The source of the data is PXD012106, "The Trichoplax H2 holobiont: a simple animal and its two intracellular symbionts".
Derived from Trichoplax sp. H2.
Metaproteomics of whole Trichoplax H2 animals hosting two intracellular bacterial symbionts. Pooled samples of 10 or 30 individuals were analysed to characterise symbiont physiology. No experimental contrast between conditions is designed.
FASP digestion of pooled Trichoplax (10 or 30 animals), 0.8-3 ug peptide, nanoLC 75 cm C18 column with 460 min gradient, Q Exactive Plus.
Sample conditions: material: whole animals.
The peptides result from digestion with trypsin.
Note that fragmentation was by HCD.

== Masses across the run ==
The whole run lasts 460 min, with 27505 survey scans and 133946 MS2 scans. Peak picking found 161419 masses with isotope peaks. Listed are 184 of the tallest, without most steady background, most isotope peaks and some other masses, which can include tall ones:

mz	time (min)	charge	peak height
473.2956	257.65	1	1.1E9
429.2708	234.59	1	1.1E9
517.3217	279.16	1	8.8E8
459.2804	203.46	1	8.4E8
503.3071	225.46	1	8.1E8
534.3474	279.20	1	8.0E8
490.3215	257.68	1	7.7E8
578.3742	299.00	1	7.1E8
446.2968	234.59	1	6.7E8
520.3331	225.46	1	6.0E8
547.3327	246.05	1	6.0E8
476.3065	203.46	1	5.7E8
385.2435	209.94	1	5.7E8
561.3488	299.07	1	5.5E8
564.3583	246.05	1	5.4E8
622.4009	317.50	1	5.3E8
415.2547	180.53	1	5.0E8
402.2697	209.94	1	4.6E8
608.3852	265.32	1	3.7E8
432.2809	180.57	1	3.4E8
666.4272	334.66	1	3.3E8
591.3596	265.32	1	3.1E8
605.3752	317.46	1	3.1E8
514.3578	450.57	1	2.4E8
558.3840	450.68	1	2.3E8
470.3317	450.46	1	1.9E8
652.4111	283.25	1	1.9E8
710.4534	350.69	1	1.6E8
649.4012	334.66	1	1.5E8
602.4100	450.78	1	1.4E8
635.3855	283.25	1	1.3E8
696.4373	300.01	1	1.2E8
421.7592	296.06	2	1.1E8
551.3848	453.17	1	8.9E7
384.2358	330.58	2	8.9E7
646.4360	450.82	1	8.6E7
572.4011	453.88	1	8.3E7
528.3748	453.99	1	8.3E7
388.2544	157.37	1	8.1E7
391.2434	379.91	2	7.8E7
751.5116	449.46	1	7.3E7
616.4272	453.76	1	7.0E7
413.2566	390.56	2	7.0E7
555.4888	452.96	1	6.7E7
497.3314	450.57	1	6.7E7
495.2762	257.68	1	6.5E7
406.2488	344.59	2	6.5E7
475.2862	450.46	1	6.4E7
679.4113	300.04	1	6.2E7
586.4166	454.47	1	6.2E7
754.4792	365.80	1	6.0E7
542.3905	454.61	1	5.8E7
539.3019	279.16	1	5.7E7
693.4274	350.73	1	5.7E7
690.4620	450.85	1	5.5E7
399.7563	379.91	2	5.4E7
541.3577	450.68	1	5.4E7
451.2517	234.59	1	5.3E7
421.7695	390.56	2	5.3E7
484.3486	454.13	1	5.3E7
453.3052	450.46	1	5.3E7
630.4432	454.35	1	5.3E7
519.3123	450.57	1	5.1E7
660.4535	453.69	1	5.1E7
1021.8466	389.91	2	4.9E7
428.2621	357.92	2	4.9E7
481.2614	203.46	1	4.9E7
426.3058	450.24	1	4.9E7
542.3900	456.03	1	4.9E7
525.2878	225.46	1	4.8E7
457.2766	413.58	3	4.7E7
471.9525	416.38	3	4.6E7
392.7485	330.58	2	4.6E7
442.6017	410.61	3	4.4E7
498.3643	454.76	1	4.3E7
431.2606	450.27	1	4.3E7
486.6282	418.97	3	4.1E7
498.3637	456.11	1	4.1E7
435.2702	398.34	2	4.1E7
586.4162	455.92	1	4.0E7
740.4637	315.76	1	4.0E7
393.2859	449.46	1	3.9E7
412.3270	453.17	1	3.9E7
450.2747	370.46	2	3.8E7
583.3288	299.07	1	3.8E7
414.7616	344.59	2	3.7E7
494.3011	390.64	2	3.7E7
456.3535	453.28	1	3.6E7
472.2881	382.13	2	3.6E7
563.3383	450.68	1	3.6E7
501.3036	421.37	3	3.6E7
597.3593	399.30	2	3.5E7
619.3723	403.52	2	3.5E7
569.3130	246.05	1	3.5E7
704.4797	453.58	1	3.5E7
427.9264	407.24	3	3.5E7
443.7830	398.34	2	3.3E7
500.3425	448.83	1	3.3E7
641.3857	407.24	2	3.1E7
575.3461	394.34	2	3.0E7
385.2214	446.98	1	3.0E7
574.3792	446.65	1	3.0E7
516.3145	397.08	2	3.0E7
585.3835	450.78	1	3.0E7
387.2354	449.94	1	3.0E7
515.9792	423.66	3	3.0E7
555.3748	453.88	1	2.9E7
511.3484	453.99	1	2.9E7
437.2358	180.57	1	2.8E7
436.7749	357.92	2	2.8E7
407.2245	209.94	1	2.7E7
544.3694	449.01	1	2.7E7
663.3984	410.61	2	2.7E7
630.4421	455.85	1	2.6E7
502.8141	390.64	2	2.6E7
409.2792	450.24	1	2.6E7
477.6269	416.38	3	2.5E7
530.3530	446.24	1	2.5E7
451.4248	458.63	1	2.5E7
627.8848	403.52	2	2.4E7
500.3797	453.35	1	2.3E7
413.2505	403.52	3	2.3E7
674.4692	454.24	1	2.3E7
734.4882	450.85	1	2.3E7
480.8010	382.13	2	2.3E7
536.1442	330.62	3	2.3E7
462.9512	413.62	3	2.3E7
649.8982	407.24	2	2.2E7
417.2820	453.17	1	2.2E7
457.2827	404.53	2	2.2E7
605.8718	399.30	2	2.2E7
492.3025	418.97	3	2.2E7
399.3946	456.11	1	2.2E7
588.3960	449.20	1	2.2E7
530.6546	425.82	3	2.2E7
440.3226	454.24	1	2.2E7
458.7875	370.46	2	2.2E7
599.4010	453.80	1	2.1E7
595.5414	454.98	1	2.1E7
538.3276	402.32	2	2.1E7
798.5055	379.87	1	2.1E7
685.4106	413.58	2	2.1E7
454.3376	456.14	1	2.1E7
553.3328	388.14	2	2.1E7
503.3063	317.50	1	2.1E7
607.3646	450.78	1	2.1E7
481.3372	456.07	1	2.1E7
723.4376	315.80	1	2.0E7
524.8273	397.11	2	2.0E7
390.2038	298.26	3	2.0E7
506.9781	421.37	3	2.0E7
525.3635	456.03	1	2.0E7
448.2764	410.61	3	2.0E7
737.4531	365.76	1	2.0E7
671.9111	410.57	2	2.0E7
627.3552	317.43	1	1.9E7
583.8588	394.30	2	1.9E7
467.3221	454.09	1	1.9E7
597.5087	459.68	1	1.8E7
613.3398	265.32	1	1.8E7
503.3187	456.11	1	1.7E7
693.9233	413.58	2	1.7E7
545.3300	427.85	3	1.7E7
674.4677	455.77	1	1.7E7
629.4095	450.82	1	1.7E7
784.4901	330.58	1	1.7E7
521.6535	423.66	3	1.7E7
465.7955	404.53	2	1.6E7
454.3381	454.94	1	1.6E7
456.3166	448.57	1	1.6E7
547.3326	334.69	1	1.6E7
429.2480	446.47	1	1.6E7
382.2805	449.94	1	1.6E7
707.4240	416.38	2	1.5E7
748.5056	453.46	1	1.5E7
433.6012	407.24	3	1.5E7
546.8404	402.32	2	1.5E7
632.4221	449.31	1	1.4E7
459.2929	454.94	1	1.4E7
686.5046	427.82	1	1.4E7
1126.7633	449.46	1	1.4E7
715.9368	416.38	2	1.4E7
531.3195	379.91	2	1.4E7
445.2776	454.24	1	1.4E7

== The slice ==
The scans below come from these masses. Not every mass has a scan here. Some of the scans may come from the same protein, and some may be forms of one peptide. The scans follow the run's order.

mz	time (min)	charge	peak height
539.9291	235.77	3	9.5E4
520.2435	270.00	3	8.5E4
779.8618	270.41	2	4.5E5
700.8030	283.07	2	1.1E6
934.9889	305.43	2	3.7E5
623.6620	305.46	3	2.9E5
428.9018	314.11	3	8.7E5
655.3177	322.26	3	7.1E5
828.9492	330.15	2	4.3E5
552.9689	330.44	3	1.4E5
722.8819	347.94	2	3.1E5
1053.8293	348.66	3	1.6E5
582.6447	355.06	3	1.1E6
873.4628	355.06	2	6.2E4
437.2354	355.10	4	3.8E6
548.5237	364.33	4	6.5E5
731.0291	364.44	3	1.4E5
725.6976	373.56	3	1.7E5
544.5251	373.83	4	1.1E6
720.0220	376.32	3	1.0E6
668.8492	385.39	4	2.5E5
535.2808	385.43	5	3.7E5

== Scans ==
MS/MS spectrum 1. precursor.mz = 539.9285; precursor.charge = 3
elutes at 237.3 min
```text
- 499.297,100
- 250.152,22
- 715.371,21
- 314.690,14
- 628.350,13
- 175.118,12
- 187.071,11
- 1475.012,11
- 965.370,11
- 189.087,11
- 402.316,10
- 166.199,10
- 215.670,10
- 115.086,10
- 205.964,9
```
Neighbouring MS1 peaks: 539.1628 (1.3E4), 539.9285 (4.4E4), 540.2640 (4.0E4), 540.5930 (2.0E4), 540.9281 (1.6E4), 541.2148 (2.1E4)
Marked peaks: 175.12 y1, 187.07 internal-GE, 250.15 y4^2, 499.30 y4, 715.37 y6
Possible peptides: {"VDNSSLTGESEPQVR": "probable"}

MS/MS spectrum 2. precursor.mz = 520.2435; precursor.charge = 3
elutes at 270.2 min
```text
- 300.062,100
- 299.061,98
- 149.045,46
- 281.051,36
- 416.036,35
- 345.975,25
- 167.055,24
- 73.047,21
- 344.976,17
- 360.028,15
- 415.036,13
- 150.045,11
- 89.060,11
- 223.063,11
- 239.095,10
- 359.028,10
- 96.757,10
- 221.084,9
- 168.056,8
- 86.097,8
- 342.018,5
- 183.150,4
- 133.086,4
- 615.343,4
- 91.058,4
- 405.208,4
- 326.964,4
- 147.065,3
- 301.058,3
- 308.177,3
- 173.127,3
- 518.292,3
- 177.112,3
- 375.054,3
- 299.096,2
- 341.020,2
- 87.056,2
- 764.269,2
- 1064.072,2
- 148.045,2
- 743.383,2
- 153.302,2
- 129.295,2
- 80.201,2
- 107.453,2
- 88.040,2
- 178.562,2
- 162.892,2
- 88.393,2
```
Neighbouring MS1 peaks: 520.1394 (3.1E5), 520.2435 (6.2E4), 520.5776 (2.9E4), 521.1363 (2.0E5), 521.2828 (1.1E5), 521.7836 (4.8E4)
Marked peaks: 86.10 imm L/I, 87.06 imm N, 88.04 imm D, 183.15 a2, 308.18 y5^2, 405.21 y3, 518.29 y4, 615.34 y5
Possible peptides: {"LPEC(cam)TNDNPIETR": "probable"}

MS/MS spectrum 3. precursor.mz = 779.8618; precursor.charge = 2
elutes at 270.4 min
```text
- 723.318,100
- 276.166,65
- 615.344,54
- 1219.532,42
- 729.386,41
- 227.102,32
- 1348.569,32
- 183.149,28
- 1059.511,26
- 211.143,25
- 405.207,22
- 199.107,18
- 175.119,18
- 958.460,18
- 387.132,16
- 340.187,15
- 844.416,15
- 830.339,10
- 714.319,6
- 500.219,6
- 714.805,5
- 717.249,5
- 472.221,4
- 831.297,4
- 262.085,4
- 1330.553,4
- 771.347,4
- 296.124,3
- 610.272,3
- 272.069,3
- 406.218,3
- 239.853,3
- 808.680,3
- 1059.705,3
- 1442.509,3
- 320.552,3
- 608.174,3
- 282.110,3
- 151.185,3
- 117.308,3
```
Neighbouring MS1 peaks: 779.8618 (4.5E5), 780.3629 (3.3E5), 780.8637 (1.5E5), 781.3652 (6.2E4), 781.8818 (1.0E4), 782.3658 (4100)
Marked peaks: 175.12 y1, 183.15 a2, 199.11 internal-PE-CO, 211.14 b2, 227.10 internal-PE, 262.09 internal-C(cam)T, 276.17 y2, 340.19 b3, 387.13 internal-PEC(cam), 405.21 y3, 472.22 a4, 500.22 b4, 610.27 y10^2, 615.34 y5, 714.32 y12-H2O^2, 714.81 y12-NH3^2, 717.25 internal-PEC(cam)TND, 723.32 y12^2, 729.39 y6, 771.35 parent-NH3^2, 830.34 b7, 844.42 y7, 958.46 y8, 1059.51 y9, 1219.53 y10, 1330.55 y11-H2O, 1348.57 y11
Possible peptides: {"LPEC(cam)TNDNPIETR": "secure"}

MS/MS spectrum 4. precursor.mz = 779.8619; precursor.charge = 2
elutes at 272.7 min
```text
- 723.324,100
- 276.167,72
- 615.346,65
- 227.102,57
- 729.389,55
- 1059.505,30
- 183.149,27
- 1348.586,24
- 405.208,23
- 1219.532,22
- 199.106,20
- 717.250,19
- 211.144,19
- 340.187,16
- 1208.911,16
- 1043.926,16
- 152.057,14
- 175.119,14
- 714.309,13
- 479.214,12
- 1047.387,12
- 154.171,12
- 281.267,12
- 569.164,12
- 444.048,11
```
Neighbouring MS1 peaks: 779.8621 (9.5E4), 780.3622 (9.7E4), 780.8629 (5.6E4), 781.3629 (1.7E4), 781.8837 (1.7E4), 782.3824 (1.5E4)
The same precursor as scan 3, but 2 min later. Recurring here: scan 3's y2, y3, y5, y6, y9, y10, y11 and y12^2.
Marked peaks: 175.12 y1, 183.15 a2, 199.11 internal-PE-CO, 211.14 b2, 227.10 internal-PE, 276.17 y2, 340.19 b3, 405.21 y3, 615.35 y5, 714.31 y12-H2O^2, 717.25 internal-PEC(cam)TND, 723.32 y12^2, 729.39 y6, 1059.51 y9, 1219.53 y10, 1348.59 y11
Possible peptides: {"LPEC(cam)TNDNPIETR": "secure"}

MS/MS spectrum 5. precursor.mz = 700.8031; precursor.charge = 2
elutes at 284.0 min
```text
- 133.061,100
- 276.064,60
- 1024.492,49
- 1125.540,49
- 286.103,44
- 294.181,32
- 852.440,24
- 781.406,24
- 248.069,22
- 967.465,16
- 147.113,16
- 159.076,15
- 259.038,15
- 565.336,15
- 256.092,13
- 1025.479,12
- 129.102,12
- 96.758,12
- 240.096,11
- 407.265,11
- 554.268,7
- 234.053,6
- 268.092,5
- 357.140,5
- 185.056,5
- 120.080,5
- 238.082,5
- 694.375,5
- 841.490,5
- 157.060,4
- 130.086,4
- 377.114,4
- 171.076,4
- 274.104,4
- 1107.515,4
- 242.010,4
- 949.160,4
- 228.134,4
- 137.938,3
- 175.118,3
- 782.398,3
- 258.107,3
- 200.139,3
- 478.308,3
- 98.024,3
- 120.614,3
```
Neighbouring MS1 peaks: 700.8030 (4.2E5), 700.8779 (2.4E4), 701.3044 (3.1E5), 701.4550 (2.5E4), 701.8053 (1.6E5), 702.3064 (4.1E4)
Marked peaks: 120.08 imm F, 129.10 y1-H2O, 130.09 y1-NH3, 147.11 y1, 159.08 internal-TG, 248.07 a2, 256.09 internal-TGD-H2O, 274.10 internal-TGD, 276.06 b2, 294.18 y2, 377.11 b3, 407.27 y3, 554.27 y11-H2O^2, 565.34 y5, 694.38 y6, 781.41 y7, 852.44 y8, 967.47 y9, 1024.49 y10, 1125.54 y11
Possible peptides: {"DC(cam)TGDASESAIFK": "secure"}

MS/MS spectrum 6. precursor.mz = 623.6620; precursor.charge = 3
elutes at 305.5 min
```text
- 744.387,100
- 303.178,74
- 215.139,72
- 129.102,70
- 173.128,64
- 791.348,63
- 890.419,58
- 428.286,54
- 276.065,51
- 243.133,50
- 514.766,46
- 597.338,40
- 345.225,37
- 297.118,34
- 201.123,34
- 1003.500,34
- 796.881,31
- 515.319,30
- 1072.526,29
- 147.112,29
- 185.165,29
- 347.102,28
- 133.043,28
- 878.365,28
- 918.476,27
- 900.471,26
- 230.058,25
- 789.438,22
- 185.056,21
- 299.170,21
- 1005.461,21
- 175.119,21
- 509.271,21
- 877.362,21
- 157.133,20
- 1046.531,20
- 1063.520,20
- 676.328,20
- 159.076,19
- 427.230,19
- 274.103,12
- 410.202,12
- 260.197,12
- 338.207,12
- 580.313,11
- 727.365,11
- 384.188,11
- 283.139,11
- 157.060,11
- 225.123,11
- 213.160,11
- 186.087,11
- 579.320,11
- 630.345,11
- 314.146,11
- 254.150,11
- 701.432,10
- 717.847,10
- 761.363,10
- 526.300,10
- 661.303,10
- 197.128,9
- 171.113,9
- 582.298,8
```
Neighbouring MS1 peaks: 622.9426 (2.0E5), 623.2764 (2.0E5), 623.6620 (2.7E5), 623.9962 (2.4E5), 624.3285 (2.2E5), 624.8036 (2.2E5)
Marked peaks: 129.10 y1-H2O, 147.11 y1, 186.09 b2, 260.20 y2, 274.10 internal-TGD, 297.12 b3-NH3, 299.17 internal-GQI, 314.15 b3, 410.20 b4-NH3, 427.23 b4, 428.29 y4, 509.27 b5-NH3, 515.32 y5, 526.30 b5, 579.32 b6-H2O, 580.31 b6-NH3, 597.34 b6, 630.35 y6, 727.37 y7-NH3, 744.39 y7, 900.47 y9, 1072.53 y11
Possible peptides: {"QGQIVAVTGDGVNDSPALK": "secure"}

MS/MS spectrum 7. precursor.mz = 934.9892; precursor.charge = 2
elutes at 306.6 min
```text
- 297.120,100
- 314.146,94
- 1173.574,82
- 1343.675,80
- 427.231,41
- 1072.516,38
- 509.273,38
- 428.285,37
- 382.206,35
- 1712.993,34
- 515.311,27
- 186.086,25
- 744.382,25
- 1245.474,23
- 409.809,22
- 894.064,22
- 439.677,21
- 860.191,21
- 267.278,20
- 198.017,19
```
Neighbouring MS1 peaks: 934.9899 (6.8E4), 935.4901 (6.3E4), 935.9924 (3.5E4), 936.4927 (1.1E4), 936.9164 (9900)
The same neutral mass as scan 6, at another charge. The peaks in common include scan 6's b2, b3, b4, y4, y5, y7 and y11.
Marked peaks: 186.09 b2, 297.12 b3-NH3, 314.15 b3, 427.23 b4, 428.29 y4, 509.27 b5-NH3, 515.31 y5, 744.38 y7, 1072.52 y11, 1173.57 y12, 1343.68 y14
Possible peptides: {"QGQIVAVTGDGVNDSPALK": "secure"}

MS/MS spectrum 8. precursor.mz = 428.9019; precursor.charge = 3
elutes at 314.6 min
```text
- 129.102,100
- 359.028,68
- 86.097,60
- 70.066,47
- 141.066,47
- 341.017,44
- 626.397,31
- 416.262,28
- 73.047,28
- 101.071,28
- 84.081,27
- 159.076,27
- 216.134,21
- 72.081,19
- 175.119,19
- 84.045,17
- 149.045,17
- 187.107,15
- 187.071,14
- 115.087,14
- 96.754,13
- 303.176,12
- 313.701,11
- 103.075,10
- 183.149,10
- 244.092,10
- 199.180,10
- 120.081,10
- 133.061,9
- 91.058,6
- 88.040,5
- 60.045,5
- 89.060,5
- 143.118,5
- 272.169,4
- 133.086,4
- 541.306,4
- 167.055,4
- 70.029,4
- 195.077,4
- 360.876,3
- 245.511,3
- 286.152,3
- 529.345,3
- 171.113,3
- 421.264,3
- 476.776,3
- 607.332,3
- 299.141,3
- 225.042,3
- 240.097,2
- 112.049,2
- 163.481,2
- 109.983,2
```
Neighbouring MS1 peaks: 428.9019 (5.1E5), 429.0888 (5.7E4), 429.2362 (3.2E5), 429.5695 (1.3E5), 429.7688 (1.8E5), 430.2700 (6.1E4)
Marked peaks: 60.05 imm S, 70.07 imm P, 84.05 imm E-H2O, 84.08 imm K-NH3, 86.10 imm L/I, 88.04 imm D, 101.07 imm Q, 159.08 a2, 175.12 y1, 187.07 b2, 286.15 y2-NH3, 303.18 y2, 313.70 y5^2, 416.26 y3, 421.26 y7^2, 476.78 y8-H2O^2, 529.35 y4, 541.31 y9-NH3^2, 607.33 y10^2, 626.40 y5
Possible peptides: {"ADQESKPILQR": "secure"}

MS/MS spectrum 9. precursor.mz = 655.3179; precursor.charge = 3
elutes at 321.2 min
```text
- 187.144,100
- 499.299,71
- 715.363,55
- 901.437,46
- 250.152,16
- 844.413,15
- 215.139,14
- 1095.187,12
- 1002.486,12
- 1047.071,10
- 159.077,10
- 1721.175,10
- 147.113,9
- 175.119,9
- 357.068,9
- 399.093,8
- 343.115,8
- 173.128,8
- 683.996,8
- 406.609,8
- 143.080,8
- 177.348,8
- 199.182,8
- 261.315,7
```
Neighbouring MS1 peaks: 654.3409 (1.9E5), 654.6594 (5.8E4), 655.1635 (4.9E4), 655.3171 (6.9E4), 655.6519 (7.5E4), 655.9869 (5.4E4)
Relative to scan 1, this peptide measures about 346.17 Da heavier. The peaks in common include scan 1's y1, y4 and y4^2.
Marked peaks: 159.08 internal-TG, 175.12 y1, 187.14 internal-LT-CO, 215.14 internal-LT, 250.15 y4^2, 499.30 y4, 844.41 y7, 901.44 y8, 1002.49 y9
Possible peptides: {"SMKVDNSSLTGESEPQVR": "probable"}

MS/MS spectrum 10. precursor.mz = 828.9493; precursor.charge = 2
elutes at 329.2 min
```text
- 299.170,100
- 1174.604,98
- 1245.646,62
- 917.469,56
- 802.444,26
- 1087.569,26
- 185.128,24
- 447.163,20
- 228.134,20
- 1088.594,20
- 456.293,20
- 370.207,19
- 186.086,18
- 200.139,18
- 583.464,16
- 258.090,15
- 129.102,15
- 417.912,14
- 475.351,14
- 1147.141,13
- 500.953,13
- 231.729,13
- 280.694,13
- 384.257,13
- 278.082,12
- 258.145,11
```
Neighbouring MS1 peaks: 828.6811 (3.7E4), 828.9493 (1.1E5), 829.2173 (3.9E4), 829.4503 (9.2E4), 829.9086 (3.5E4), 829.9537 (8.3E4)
Marked peaks: 185.13 b2, 186.09 internal-AN, 200.14 internal-NL-CO, 228.13 internal-NL, 258.15 internal-SGL, 299.17 b3, 370.21 internal-ANLA, 456.29 y4, 802.44 y8, 917.47 y9, 1087.57 y11, 1174.60 y12, 1245.65 y13
Possible peptides: {"IANLASGLDTGSTPIAR": "secure"}

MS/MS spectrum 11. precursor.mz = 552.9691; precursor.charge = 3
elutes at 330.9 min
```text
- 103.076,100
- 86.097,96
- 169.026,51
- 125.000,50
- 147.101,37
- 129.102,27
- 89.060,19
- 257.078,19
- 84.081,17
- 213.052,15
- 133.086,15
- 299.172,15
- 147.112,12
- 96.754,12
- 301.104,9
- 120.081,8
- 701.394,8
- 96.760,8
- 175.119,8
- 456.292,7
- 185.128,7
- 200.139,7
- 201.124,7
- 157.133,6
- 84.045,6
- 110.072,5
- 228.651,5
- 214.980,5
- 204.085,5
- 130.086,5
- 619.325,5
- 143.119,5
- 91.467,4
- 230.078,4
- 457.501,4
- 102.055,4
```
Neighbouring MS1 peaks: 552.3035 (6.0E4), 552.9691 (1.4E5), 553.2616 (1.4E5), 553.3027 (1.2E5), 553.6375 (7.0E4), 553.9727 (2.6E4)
The same neutral mass as scan 10, in a different charge state, but 2 min later. The peaks in common include scan 10's b2, b3 and y4.
Marked peaks: 86.10 imm L/I, 157.13 a2, 175.12 y1, 185.13 b2, 228.65 y4^2, 299.17 b3, 456.29 y4, 701.39 y7
Possible peptides: {"IANLASGLDTGSTPIAR": "probable"}

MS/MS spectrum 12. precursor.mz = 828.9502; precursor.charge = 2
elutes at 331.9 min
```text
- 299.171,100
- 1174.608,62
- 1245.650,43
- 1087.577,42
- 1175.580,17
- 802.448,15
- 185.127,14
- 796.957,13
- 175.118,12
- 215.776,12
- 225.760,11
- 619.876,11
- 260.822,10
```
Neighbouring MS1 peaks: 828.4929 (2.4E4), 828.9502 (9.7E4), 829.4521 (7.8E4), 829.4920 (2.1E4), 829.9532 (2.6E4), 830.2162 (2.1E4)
The same neutral mass as scan 11, in a different charge state. Recurring here: that scan's b2, b3 and y1.
Marked peaks: 175.12 y1, 185.13 b2, 299.17 b3, 802.45 y8, 1087.58 y11, 1174.61 y12, 1245.65 y13
Possible peptides: {"IANLASGLDTGSTPIAR": "probable"}

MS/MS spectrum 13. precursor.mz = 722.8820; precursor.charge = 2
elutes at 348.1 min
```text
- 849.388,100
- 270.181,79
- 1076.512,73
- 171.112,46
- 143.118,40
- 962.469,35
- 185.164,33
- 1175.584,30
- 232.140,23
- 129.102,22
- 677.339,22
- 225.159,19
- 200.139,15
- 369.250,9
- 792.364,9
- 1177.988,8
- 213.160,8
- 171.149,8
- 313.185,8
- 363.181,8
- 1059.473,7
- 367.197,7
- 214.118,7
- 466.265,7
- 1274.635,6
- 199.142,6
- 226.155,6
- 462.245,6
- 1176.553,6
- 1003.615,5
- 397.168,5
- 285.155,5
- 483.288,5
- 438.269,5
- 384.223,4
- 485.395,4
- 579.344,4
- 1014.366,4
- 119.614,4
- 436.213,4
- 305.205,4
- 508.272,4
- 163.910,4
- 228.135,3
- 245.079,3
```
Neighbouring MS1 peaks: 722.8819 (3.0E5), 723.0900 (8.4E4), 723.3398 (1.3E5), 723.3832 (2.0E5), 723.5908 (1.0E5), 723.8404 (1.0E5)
Marked peaks: 143.12 a2, 171.11 b2, 171.15 internal-VV-CO, 185.16 internal-IV-CO, 199.14 internal-VV, 200.14 internal-NI-CO, 213.16 internal-IV, 214.12 internal-VN, 228.14 internal-NI, 232.14 y2, 270.18 b3, 285.16 internal-NIG, 313.19 internal-VVN, 363.18 y3, 369.25 b4, 384.22 internal-VNIG, 462.25 y4, 466.27 b5-NH3, 483.29 b5, 579.34 b6-NH3, 677.34 y6, 792.36 y7, 849.39 y8, 962.47 y9, 1076.51 y10, 1175.58 y11
Possible peptides: {"GIVVNIGDNTVMGR": "secure"}

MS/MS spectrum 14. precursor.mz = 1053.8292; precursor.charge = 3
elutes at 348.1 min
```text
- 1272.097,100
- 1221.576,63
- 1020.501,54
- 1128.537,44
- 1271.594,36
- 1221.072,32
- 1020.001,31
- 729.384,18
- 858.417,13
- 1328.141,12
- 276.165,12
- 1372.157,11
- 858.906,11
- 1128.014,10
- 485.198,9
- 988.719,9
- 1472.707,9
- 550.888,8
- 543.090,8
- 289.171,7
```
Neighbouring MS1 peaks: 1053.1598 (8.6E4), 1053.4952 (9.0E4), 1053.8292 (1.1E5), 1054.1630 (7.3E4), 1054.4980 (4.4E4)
Marked peaks: 276.17 y2, 485.20 b5-H2O, 729.38 y6, 1020.00 y17^2, 1020.50 y17^2+i, 1221.07 y21^2, 1221.58 y21^2+i, 1271.59 y22^2, 1272.10 y22^2+i, 1328.14 y23^2
Possible peptides: {"VDNSSLTGESEPQVRLPEC(cam)TNDNPIETR isolated at M+2": "uncertain"}

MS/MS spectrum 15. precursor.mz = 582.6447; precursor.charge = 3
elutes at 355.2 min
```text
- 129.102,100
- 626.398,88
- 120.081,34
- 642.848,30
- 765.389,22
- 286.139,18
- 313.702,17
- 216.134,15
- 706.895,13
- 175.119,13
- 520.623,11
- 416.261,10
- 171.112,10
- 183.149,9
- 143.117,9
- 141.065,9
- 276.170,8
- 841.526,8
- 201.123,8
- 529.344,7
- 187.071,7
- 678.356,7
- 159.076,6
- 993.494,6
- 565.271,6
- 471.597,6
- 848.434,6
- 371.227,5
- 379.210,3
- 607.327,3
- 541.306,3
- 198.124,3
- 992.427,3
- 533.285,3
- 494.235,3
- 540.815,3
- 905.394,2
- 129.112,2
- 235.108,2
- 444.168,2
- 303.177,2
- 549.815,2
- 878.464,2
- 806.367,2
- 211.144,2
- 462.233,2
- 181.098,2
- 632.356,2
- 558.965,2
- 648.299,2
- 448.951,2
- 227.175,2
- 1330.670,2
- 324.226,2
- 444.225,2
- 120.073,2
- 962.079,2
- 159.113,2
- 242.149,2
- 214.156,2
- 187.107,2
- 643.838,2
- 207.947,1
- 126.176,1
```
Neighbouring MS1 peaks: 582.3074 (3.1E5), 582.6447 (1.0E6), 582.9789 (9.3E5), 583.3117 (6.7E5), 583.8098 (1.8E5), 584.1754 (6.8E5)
Against scan 8, the neutral mass is about 461.23 Da heavier. Recurring here: scan 8's b2, y1, y2, y3, y4, y5, y5^2 and y10^2.
Marked peaks: 120.08 imm F, 129.11 imm R, 159.08 a2, 175.12 y1, 183.15 internal-PI-CO, 187.07 b2, 198.12 internal-SK-H2O, 211.14 internal-PI, 214.16 internal-LQ-CO, 216.13 internal-SK, 227.18 internal-IL, 242.15 internal-LQ, 276.17 internal-FK, 303.18 y2, 313.70 y5^2, 324.23 internal-PIL, 416.26 y3, 444.17 internal-ADQE, 444.23 b4-H2O, 462.23 b4, 471.60 y12^3, 520.62 y13^3, 529.34 y4, 540.82 y9-H2O^2, 541.31 y9-NH3^2, 549.82 y9^2, 558.97 y14^3, 607.33 y10^2, 626.40 y5, 642.85 y11^2, 648.30 b6, 706.90 y12^2, 841.53 y7, 905.39 b8, 992.43 b9, 1330.67 b12
Possible peptides: {"ADFKADQESKPILQR": "secure"}

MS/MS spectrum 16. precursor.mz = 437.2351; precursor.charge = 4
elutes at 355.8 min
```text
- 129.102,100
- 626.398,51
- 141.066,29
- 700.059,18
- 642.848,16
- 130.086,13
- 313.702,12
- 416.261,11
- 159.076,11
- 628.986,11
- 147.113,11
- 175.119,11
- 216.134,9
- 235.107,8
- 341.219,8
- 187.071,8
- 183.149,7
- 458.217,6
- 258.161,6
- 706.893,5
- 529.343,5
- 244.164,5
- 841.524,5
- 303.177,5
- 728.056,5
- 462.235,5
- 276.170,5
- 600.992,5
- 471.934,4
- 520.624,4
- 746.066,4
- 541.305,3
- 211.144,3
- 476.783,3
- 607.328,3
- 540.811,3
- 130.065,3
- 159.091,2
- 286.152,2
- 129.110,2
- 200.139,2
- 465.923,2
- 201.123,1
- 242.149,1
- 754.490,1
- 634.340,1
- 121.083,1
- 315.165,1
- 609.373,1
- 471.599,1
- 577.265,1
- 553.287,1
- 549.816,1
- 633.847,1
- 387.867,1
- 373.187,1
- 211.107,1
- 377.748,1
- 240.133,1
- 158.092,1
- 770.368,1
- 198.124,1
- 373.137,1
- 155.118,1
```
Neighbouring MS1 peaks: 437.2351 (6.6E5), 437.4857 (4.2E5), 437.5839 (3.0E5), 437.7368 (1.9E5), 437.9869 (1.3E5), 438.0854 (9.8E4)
The same neutral mass as scan 15, at another charge. The peaks in common include that scan's y5^2, y7, y9^2, y10^2, y11^2, y12^2, y12^3 and y13^3.
Marked peaks: 158.09 y1-NH3, 159.08 a2, 175.12 y1, 187.07 b2, 286.15 y2-NH3, 303.18 y2, 313.70 y5^2, 315.17 internal-KAD, 373.14 internal-DQE, 377.75 y6^2, 416.26 y3, 462.24 b4, 471.60 y12^3, 476.78 y8-H2O^2, 520.62 y13^3, 529.34 y4, 540.81 y9-H2O^2, 541.31 y9-NH3^2, 549.82 y9^2, 607.33 y10^2, 609.37 y5-NH3, 626.40 y5, 633.85 y11-H2O^2, 634.34 y11-NH3^2, 642.85 y11^2, 706.89 y12^2, 754.49 y6, 841.52 y7
Possible peptides: {"ADFKADQESKPILQR": "secure"}

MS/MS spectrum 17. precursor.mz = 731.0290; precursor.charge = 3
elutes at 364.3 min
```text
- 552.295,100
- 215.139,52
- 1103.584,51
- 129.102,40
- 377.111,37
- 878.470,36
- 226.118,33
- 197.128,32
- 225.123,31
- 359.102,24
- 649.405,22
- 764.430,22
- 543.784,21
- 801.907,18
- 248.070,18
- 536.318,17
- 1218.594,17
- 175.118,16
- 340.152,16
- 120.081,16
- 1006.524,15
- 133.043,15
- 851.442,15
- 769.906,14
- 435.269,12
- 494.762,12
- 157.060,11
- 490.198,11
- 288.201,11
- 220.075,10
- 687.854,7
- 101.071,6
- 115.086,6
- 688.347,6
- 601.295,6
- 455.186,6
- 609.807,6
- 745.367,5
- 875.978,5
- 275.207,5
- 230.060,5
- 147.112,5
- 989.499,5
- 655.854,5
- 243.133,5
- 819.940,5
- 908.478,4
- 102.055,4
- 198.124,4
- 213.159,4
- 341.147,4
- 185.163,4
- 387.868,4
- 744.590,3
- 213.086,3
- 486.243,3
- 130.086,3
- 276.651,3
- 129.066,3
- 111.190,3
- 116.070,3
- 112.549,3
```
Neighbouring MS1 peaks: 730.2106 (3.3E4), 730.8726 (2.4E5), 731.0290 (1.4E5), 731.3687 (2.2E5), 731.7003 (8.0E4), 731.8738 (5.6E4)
Marked peaks: 102.06 imm E, 129.10 y1-H2O, 130.09 y1-NH3, 133.04 a1, 147.11 y1, 220.08 a2, 230.06 b2-H2O, 248.07 b2, 275.21 y2, 359.10 b3-H2O, 377.11 b3, 490.20 b4, 655.85 y12-CH4SO^2, 687.85 y12^2, 745.37 y13^2, 769.91 y14-CH4SO^2, 801.91 y14^2, 851.44 y15^2
Possible peptides: {"C(cam)SEIVIDGEVRPLDDAM(ox)KK": "probable"}

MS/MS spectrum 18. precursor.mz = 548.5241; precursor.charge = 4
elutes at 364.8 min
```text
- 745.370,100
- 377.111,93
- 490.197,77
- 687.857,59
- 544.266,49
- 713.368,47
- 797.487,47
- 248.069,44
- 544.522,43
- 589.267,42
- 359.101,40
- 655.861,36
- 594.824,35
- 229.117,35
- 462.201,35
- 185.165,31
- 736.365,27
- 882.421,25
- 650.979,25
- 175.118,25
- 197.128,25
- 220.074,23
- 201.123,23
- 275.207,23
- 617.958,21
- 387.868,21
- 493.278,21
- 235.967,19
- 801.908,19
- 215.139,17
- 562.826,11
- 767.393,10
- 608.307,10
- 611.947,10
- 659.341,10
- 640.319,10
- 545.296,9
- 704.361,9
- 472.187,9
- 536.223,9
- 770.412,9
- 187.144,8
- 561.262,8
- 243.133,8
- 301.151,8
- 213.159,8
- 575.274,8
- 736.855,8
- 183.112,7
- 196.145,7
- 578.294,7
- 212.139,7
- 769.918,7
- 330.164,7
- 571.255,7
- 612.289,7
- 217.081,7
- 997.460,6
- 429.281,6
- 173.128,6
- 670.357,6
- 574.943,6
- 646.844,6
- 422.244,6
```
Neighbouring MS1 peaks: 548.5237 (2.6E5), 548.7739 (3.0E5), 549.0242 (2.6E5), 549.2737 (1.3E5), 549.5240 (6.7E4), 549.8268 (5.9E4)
The same neutral mass as scan 17, at another charge. The peaks in common include that scan's b2, b3, b4, y2, y12^2, y13^2 and y14^2.
Marked peaks: 185.17 internal-IV-CO, 201.12 internal-ID-CO, 213.16 internal-IV, 215.14 internal-EI-CO, 217.08 internal-SE, 220.07 a2, 229.12 internal-ID, 243.13 internal-EI, 248.07 b2, 275.21 y2, 330.16 internal-SEI, 359.10 b3-H2O, 377.11 b3, 422.24 y3, 429.28 y4-CH4SO, 462.20 a4, 472.19 b4-H2O, 490.20 b4, 493.28 y4, 544.27 parent-NH3^4, 545.30 y9^2, 562.83 y10-CH4SO^2, 571.26 b5-H2O, 589.27 b5, 594.82 y10^2, 608.31 y5, 655.86 y12-CH4SO^2, 659.34 y11^2, 687.86 y12^2, 713.37 y13-CH4SO^2, 736.37 y13-H2O^2, 736.86 y13-NH3^2, 745.37 y13^2, 769.92 y14-CH4SO^2, 770.41 y14-CH4SO^2+i, 801.91 y14^2
Possible peptides: {"C(cam)SEIVIDGEVRPLDDAM(ox)KK": "secure"}

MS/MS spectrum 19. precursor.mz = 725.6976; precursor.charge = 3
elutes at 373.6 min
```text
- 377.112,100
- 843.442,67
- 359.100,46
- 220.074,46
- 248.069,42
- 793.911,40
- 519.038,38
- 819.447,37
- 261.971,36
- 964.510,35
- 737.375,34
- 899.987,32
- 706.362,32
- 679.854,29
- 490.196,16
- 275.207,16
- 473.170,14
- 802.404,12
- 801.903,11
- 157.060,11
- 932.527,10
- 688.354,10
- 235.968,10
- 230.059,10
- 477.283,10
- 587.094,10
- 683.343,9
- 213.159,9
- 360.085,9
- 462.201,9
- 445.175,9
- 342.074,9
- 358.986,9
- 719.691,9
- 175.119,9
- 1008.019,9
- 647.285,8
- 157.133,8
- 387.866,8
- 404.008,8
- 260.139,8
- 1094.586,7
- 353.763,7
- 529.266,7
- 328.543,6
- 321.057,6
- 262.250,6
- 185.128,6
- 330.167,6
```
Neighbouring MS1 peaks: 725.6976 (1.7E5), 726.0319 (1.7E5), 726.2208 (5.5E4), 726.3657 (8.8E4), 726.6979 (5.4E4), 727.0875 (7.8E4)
Against scan 17, the neutral mass is about 15.99 Da lighter. Shared peaks include scan 17's b2, b3, b4 and y2. Shifted by that mass, divided by the ion's charge: that scan's y12^2 to 679.85, y13^2 to 737.38, y14^2 to 793.91, y15^2 to 843.44.
Marked peaks: 213.16 internal-IV, 220.07 a2, 230.06 b2-H2O, 248.07 b2, 275.21 y2, 330.17 internal-SEI, 359.10 b3-H2O, 377.11 b3, 462.20 a4, 477.28 y4, 490.20 b4, 679.85 y12^2, 719.69 parent-H2O^3, 737.38 y13^2, 793.91 y14^2, 802.40 y7-H2O, 843.44 y15^2, 899.99 y16^2, 964.51 y17^2, 1008.02 y18^2
Possible peptides: {"C(cam)SEIVIDGEVRPLDDAMKK": "secure"}

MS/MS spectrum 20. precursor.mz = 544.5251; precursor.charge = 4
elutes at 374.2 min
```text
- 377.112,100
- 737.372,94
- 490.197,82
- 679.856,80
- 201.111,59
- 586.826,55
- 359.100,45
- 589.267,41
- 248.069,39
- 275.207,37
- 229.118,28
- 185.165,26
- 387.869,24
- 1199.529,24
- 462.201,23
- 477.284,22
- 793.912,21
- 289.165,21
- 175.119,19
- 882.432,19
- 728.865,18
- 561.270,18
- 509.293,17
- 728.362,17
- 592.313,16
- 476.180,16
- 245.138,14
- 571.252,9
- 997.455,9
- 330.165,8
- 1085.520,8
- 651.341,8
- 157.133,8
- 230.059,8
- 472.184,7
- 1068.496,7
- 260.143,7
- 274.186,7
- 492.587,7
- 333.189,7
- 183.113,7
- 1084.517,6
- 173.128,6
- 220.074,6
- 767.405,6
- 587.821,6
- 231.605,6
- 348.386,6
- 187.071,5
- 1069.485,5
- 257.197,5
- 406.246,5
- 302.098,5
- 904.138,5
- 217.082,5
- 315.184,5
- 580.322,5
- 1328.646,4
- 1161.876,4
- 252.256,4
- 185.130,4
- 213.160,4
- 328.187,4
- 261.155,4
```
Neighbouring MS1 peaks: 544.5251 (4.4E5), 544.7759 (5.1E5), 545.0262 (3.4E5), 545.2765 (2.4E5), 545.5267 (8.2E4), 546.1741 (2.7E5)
The same neutral mass as scan 19, at another charge. Shared peaks include that scan's b2, b3, b4, y2, y4, y12^2, y13^2 and y14^2.
Marked peaks: 185.17 internal-IV-CO, 187.07 internal-GE, 213.16 internal-IV, 217.08 internal-SE, 220.07 a2, 229.12 internal-ID, 230.06 b2-H2O, 248.07 b2, 257.20 y2-H2O, 260.14 internal-MK, 275.21 y2, 302.10 internal-DGE, 328.19 internal-VID, 330.17 internal-SEI, 359.10 b3-H2O, 377.11 b3, 406.25 y3, 462.20 a4, 472.18 b4-H2O, 477.28 y4, 490.20 b4, 561.27 a5, 571.25 b5-H2O, 586.83 y10^2, 589.27 b5, 592.31 y5, 651.34 y11^2, 679.86 y12^2, 728.36 y13-H2O^2, 728.87 y13-H2O^2+i, 737.37 y13^2, 793.91 y14^2
Possible peptides: {"C(cam)SEIVIDGEVRPLDDAMKK": "secure"}

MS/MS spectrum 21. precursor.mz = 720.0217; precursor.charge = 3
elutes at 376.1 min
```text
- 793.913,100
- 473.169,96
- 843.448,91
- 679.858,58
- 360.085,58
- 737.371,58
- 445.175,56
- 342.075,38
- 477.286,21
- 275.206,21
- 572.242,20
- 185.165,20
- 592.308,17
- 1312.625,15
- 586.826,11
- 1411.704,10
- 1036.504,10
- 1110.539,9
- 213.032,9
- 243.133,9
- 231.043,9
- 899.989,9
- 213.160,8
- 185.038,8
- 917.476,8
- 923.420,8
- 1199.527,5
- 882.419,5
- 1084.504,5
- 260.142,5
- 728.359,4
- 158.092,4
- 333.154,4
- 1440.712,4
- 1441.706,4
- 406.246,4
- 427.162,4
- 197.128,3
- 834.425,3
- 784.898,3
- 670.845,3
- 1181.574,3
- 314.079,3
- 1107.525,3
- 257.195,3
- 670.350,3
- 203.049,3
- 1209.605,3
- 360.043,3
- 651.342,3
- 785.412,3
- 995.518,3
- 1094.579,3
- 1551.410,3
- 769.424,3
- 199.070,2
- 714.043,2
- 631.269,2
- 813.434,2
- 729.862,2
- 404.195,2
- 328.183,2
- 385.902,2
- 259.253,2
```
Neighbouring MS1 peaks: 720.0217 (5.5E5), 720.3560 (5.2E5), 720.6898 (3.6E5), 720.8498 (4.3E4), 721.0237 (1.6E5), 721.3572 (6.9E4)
Against scan 19, this peptide measures about 17.03 Da lighter. Shared peaks include that scan's y2, y4, y12^2, y13^2, y14^2, y15^2 and y16^2. Moved by the same mass: scan 19's b2 to 231.04, b3 to 360.09, b4 to 473.17.
Marked peaks: 185.17 internal-IV-CO, 203.05 a2, 213.03 b2-H2O, 213.16 internal-IV, 231.04 b2, 243.13 internal-EI, 257.20 y2-H2O, 260.14 internal-MK, 275.21 y2, 342.08 b3-H2O, 360.09 b3, 406.25 y3, 445.18 a4, 473.17 b4, 477.29 y4, 572.24 b5, 586.83 y10^2, 592.31 y5, 651.34 y11^2, 679.86 y12^2, 728.36 y13-H2O^2, 737.37 y13^2, 793.91 y14^2, 843.45 y15^2, 899.99 y16^2, 917.48 y8
Possible peptides: {"C(pyrocam)SEIVIDGEVRPLDDAMKK": "favoured"}

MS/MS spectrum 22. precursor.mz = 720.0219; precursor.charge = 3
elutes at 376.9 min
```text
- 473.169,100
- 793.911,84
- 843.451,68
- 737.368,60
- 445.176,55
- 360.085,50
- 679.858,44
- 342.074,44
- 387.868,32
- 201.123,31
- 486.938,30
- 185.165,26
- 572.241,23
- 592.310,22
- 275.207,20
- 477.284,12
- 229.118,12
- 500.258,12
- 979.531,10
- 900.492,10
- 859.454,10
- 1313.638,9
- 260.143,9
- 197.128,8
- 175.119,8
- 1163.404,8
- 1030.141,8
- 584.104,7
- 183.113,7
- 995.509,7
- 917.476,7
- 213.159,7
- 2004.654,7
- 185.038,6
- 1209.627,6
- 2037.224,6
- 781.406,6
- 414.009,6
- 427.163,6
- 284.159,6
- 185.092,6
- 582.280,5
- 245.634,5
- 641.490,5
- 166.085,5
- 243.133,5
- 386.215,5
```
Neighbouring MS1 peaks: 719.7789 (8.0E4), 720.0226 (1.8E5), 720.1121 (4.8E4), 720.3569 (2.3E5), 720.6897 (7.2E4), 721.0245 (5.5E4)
Relative to scan 19, this peptide measures about 17.03 Da lighter. Recurring here: that scan's y2, y4, y12^2, y13^2, y14^2 and y15^2. Shifted by that mass: scan 19's b3 to 360.09, b4 to 473.17.
Marked peaks: 185.17 internal-IV-CO, 201.12 internal-ID-CO, 213.16 internal-IV, 229.12 internal-ID, 243.13 internal-EI, 260.14 internal-MK, 275.21 y2, 342.07 b3-H2O, 360.09 b3, 445.18 a4, 473.17 b4, 477.28 y4, 572.24 b5, 592.31 y5, 679.86 y12^2, 737.37 y13^2, 793.91 y14^2, 843.45 y15^2, 917.48 y8
Possible peptides: {"C(pyrocam)SEIVIDGEVRPLDDAMKK": "favoured"}

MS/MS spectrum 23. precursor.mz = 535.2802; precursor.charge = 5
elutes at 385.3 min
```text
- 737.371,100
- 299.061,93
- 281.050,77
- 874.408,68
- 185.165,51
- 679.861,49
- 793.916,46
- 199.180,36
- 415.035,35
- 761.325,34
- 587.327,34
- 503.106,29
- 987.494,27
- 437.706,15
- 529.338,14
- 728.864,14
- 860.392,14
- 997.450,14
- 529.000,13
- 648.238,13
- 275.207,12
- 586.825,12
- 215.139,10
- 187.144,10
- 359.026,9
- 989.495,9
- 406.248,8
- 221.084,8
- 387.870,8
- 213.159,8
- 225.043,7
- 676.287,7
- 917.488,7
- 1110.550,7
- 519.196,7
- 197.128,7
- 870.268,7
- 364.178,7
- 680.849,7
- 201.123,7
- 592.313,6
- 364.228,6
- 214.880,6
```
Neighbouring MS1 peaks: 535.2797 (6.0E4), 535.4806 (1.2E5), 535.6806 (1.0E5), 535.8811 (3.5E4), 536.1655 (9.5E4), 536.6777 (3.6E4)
Compared with scan 20, this peptide measures about 497.29 Da heavier. Shared peaks include scan 20's y2, y3, y5, y10^2, y12^2, y13^2 and y14^2. Shifted by that mass: scan 20's b3 to 874.41 (b7 here), b4 to 987.49 (b8 here).
Marked peaks: 185.17 internal-IV-CO, 199.18 a2, 213.16 internal-IV, 275.21 y2, 364.18 b6-H2O^2, 406.25 y3, 437.71 b7^2, 519.20 internal-DRC(cam)S, 586.83 y10^2, 592.31 y5, 679.86 y12^2, 728.86 y13-NH3^2, 737.37 y13^2, 793.92 y14^2, 874.41 b7, 917.49 y8, 987.49 b8
Possible peptides: {"ILDRC(cam)SEIVIDGEVRPLDDAMKK": "probable"}

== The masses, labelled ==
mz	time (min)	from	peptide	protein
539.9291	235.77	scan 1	VDNSSLTGESEPQVR	Sodium/potassium-transporting ATPase subunit alpha (B3RIH3)
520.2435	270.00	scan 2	LPEC(cam)TNDNPIETR	Sodium/potassium-transporting ATPase subunit alpha (B3RIH3)
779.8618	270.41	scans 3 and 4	LPEC(cam)TNDNPIETR	Sodium/potassium-transporting ATPase subunit alpha (B3RIH3)
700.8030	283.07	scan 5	DC(cam)TGDASESAIFK	Sodium/potassium-transporting ATPase subunit alpha (B3RIH3)
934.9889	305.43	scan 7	QGQIVAVTGDGVNDSPALK	Sodium/potassium-transporting ATPase subunit alpha (B3RIH3)
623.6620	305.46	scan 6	QGQIVAVTGDGVNDSPALK	Sodium/potassium-transporting ATPase subunit alpha (B3RIH3)
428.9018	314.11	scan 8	ADQESKPILQR	Sodium/potassium-transporting ATPase subunit alpha (B3RIH3)
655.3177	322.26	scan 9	SMKVDNSSLTGESEPQVR	Sodium/potassium-transporting ATPase subunit alpha (B3RIH3)
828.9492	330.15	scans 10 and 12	IANLASGLDTGSTPIAR	Sodium/potassium-transporting ATPase subunit alpha (B3RIH3)
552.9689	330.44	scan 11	IANLASGLDTGSTPIAR	Sodium/potassium-transporting ATPase subunit alpha (B3RIH3)
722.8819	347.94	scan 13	GIVVNIGDNTVMGR	Sodium/potassium-transporting ATPase subunit alpha (B3RIH3)
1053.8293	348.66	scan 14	VDNSSLTGESEPQVRLPEC(cam)TNDNPIETR isolated at M+2 (uncertain)	Sodium/potassium-transporting ATPase subunit alpha (B3RIH3), if the peptide is right
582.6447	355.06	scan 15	ADFKADQESKPILQR	Sodium/potassium-transporting ATPase subunit alpha (B3RIH3)
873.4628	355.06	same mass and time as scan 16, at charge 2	ADFKADQESKPILQR	Sodium/potassium-transporting ATPase subunit alpha (B3RIH3)
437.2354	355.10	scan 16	ADFKADQESKPILQR	Sodium/potassium-transporting ATPase subunit alpha (B3RIH3)
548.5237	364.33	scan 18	C(cam)SEIVIDGEVRPLDDAM(ox)KK	Sodium/potassium-transporting ATPase subunit alpha (B3RIH3)
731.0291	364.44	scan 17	C(cam)SEIVIDGEVRPLDDAM(ox)KK	Sodium/potassium-transporting ATPase subunit alpha (B3RIH3)
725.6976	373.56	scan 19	C(cam)SEIVIDGEVRPLDDAMKK	Sodium/potassium-transporting ATPase subunit alpha (B3RIH3)
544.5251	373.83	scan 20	C(cam)SEIVIDGEVRPLDDAMKK	Sodium/potassium-transporting ATPase subunit alpha (B3RIH3)
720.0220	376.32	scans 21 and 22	C(pyrocam)SEIVIDGEVRPLDDAMKK (uncertain)	Sodium/potassium-transporting ATPase subunit alpha (B3RIH3), if the peptide is right
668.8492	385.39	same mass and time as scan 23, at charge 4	ILDRC(cam)SEIVIDGEVRPLDDAMKK	Sodium/potassium-transporting ATPase subunit alpha (B3RIH3)
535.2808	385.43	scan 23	ILDRC(cam)SEIVIDGEVRPLDDAMKK	Sodium/potassium-transporting ATPase subunit alpha (B3RIH3)

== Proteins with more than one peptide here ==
- Scans 1, 2, 3, 4, 5, 6, 7, 8, 9, 10, 11, 12, 13, 15, 16, 17, 18, 19, 20 and 23: 11 peptides of Sodium/potassium-transporting ATPase subunit alpha (TRIADDRAFT_63163, B3RIH3, Trichoplax adhaerens). These scans cover residues 179-209, 225-255, 399-426, 481-503 and 675-693 of its 991 residues. Scans 14, 21 and 22 may belong here too.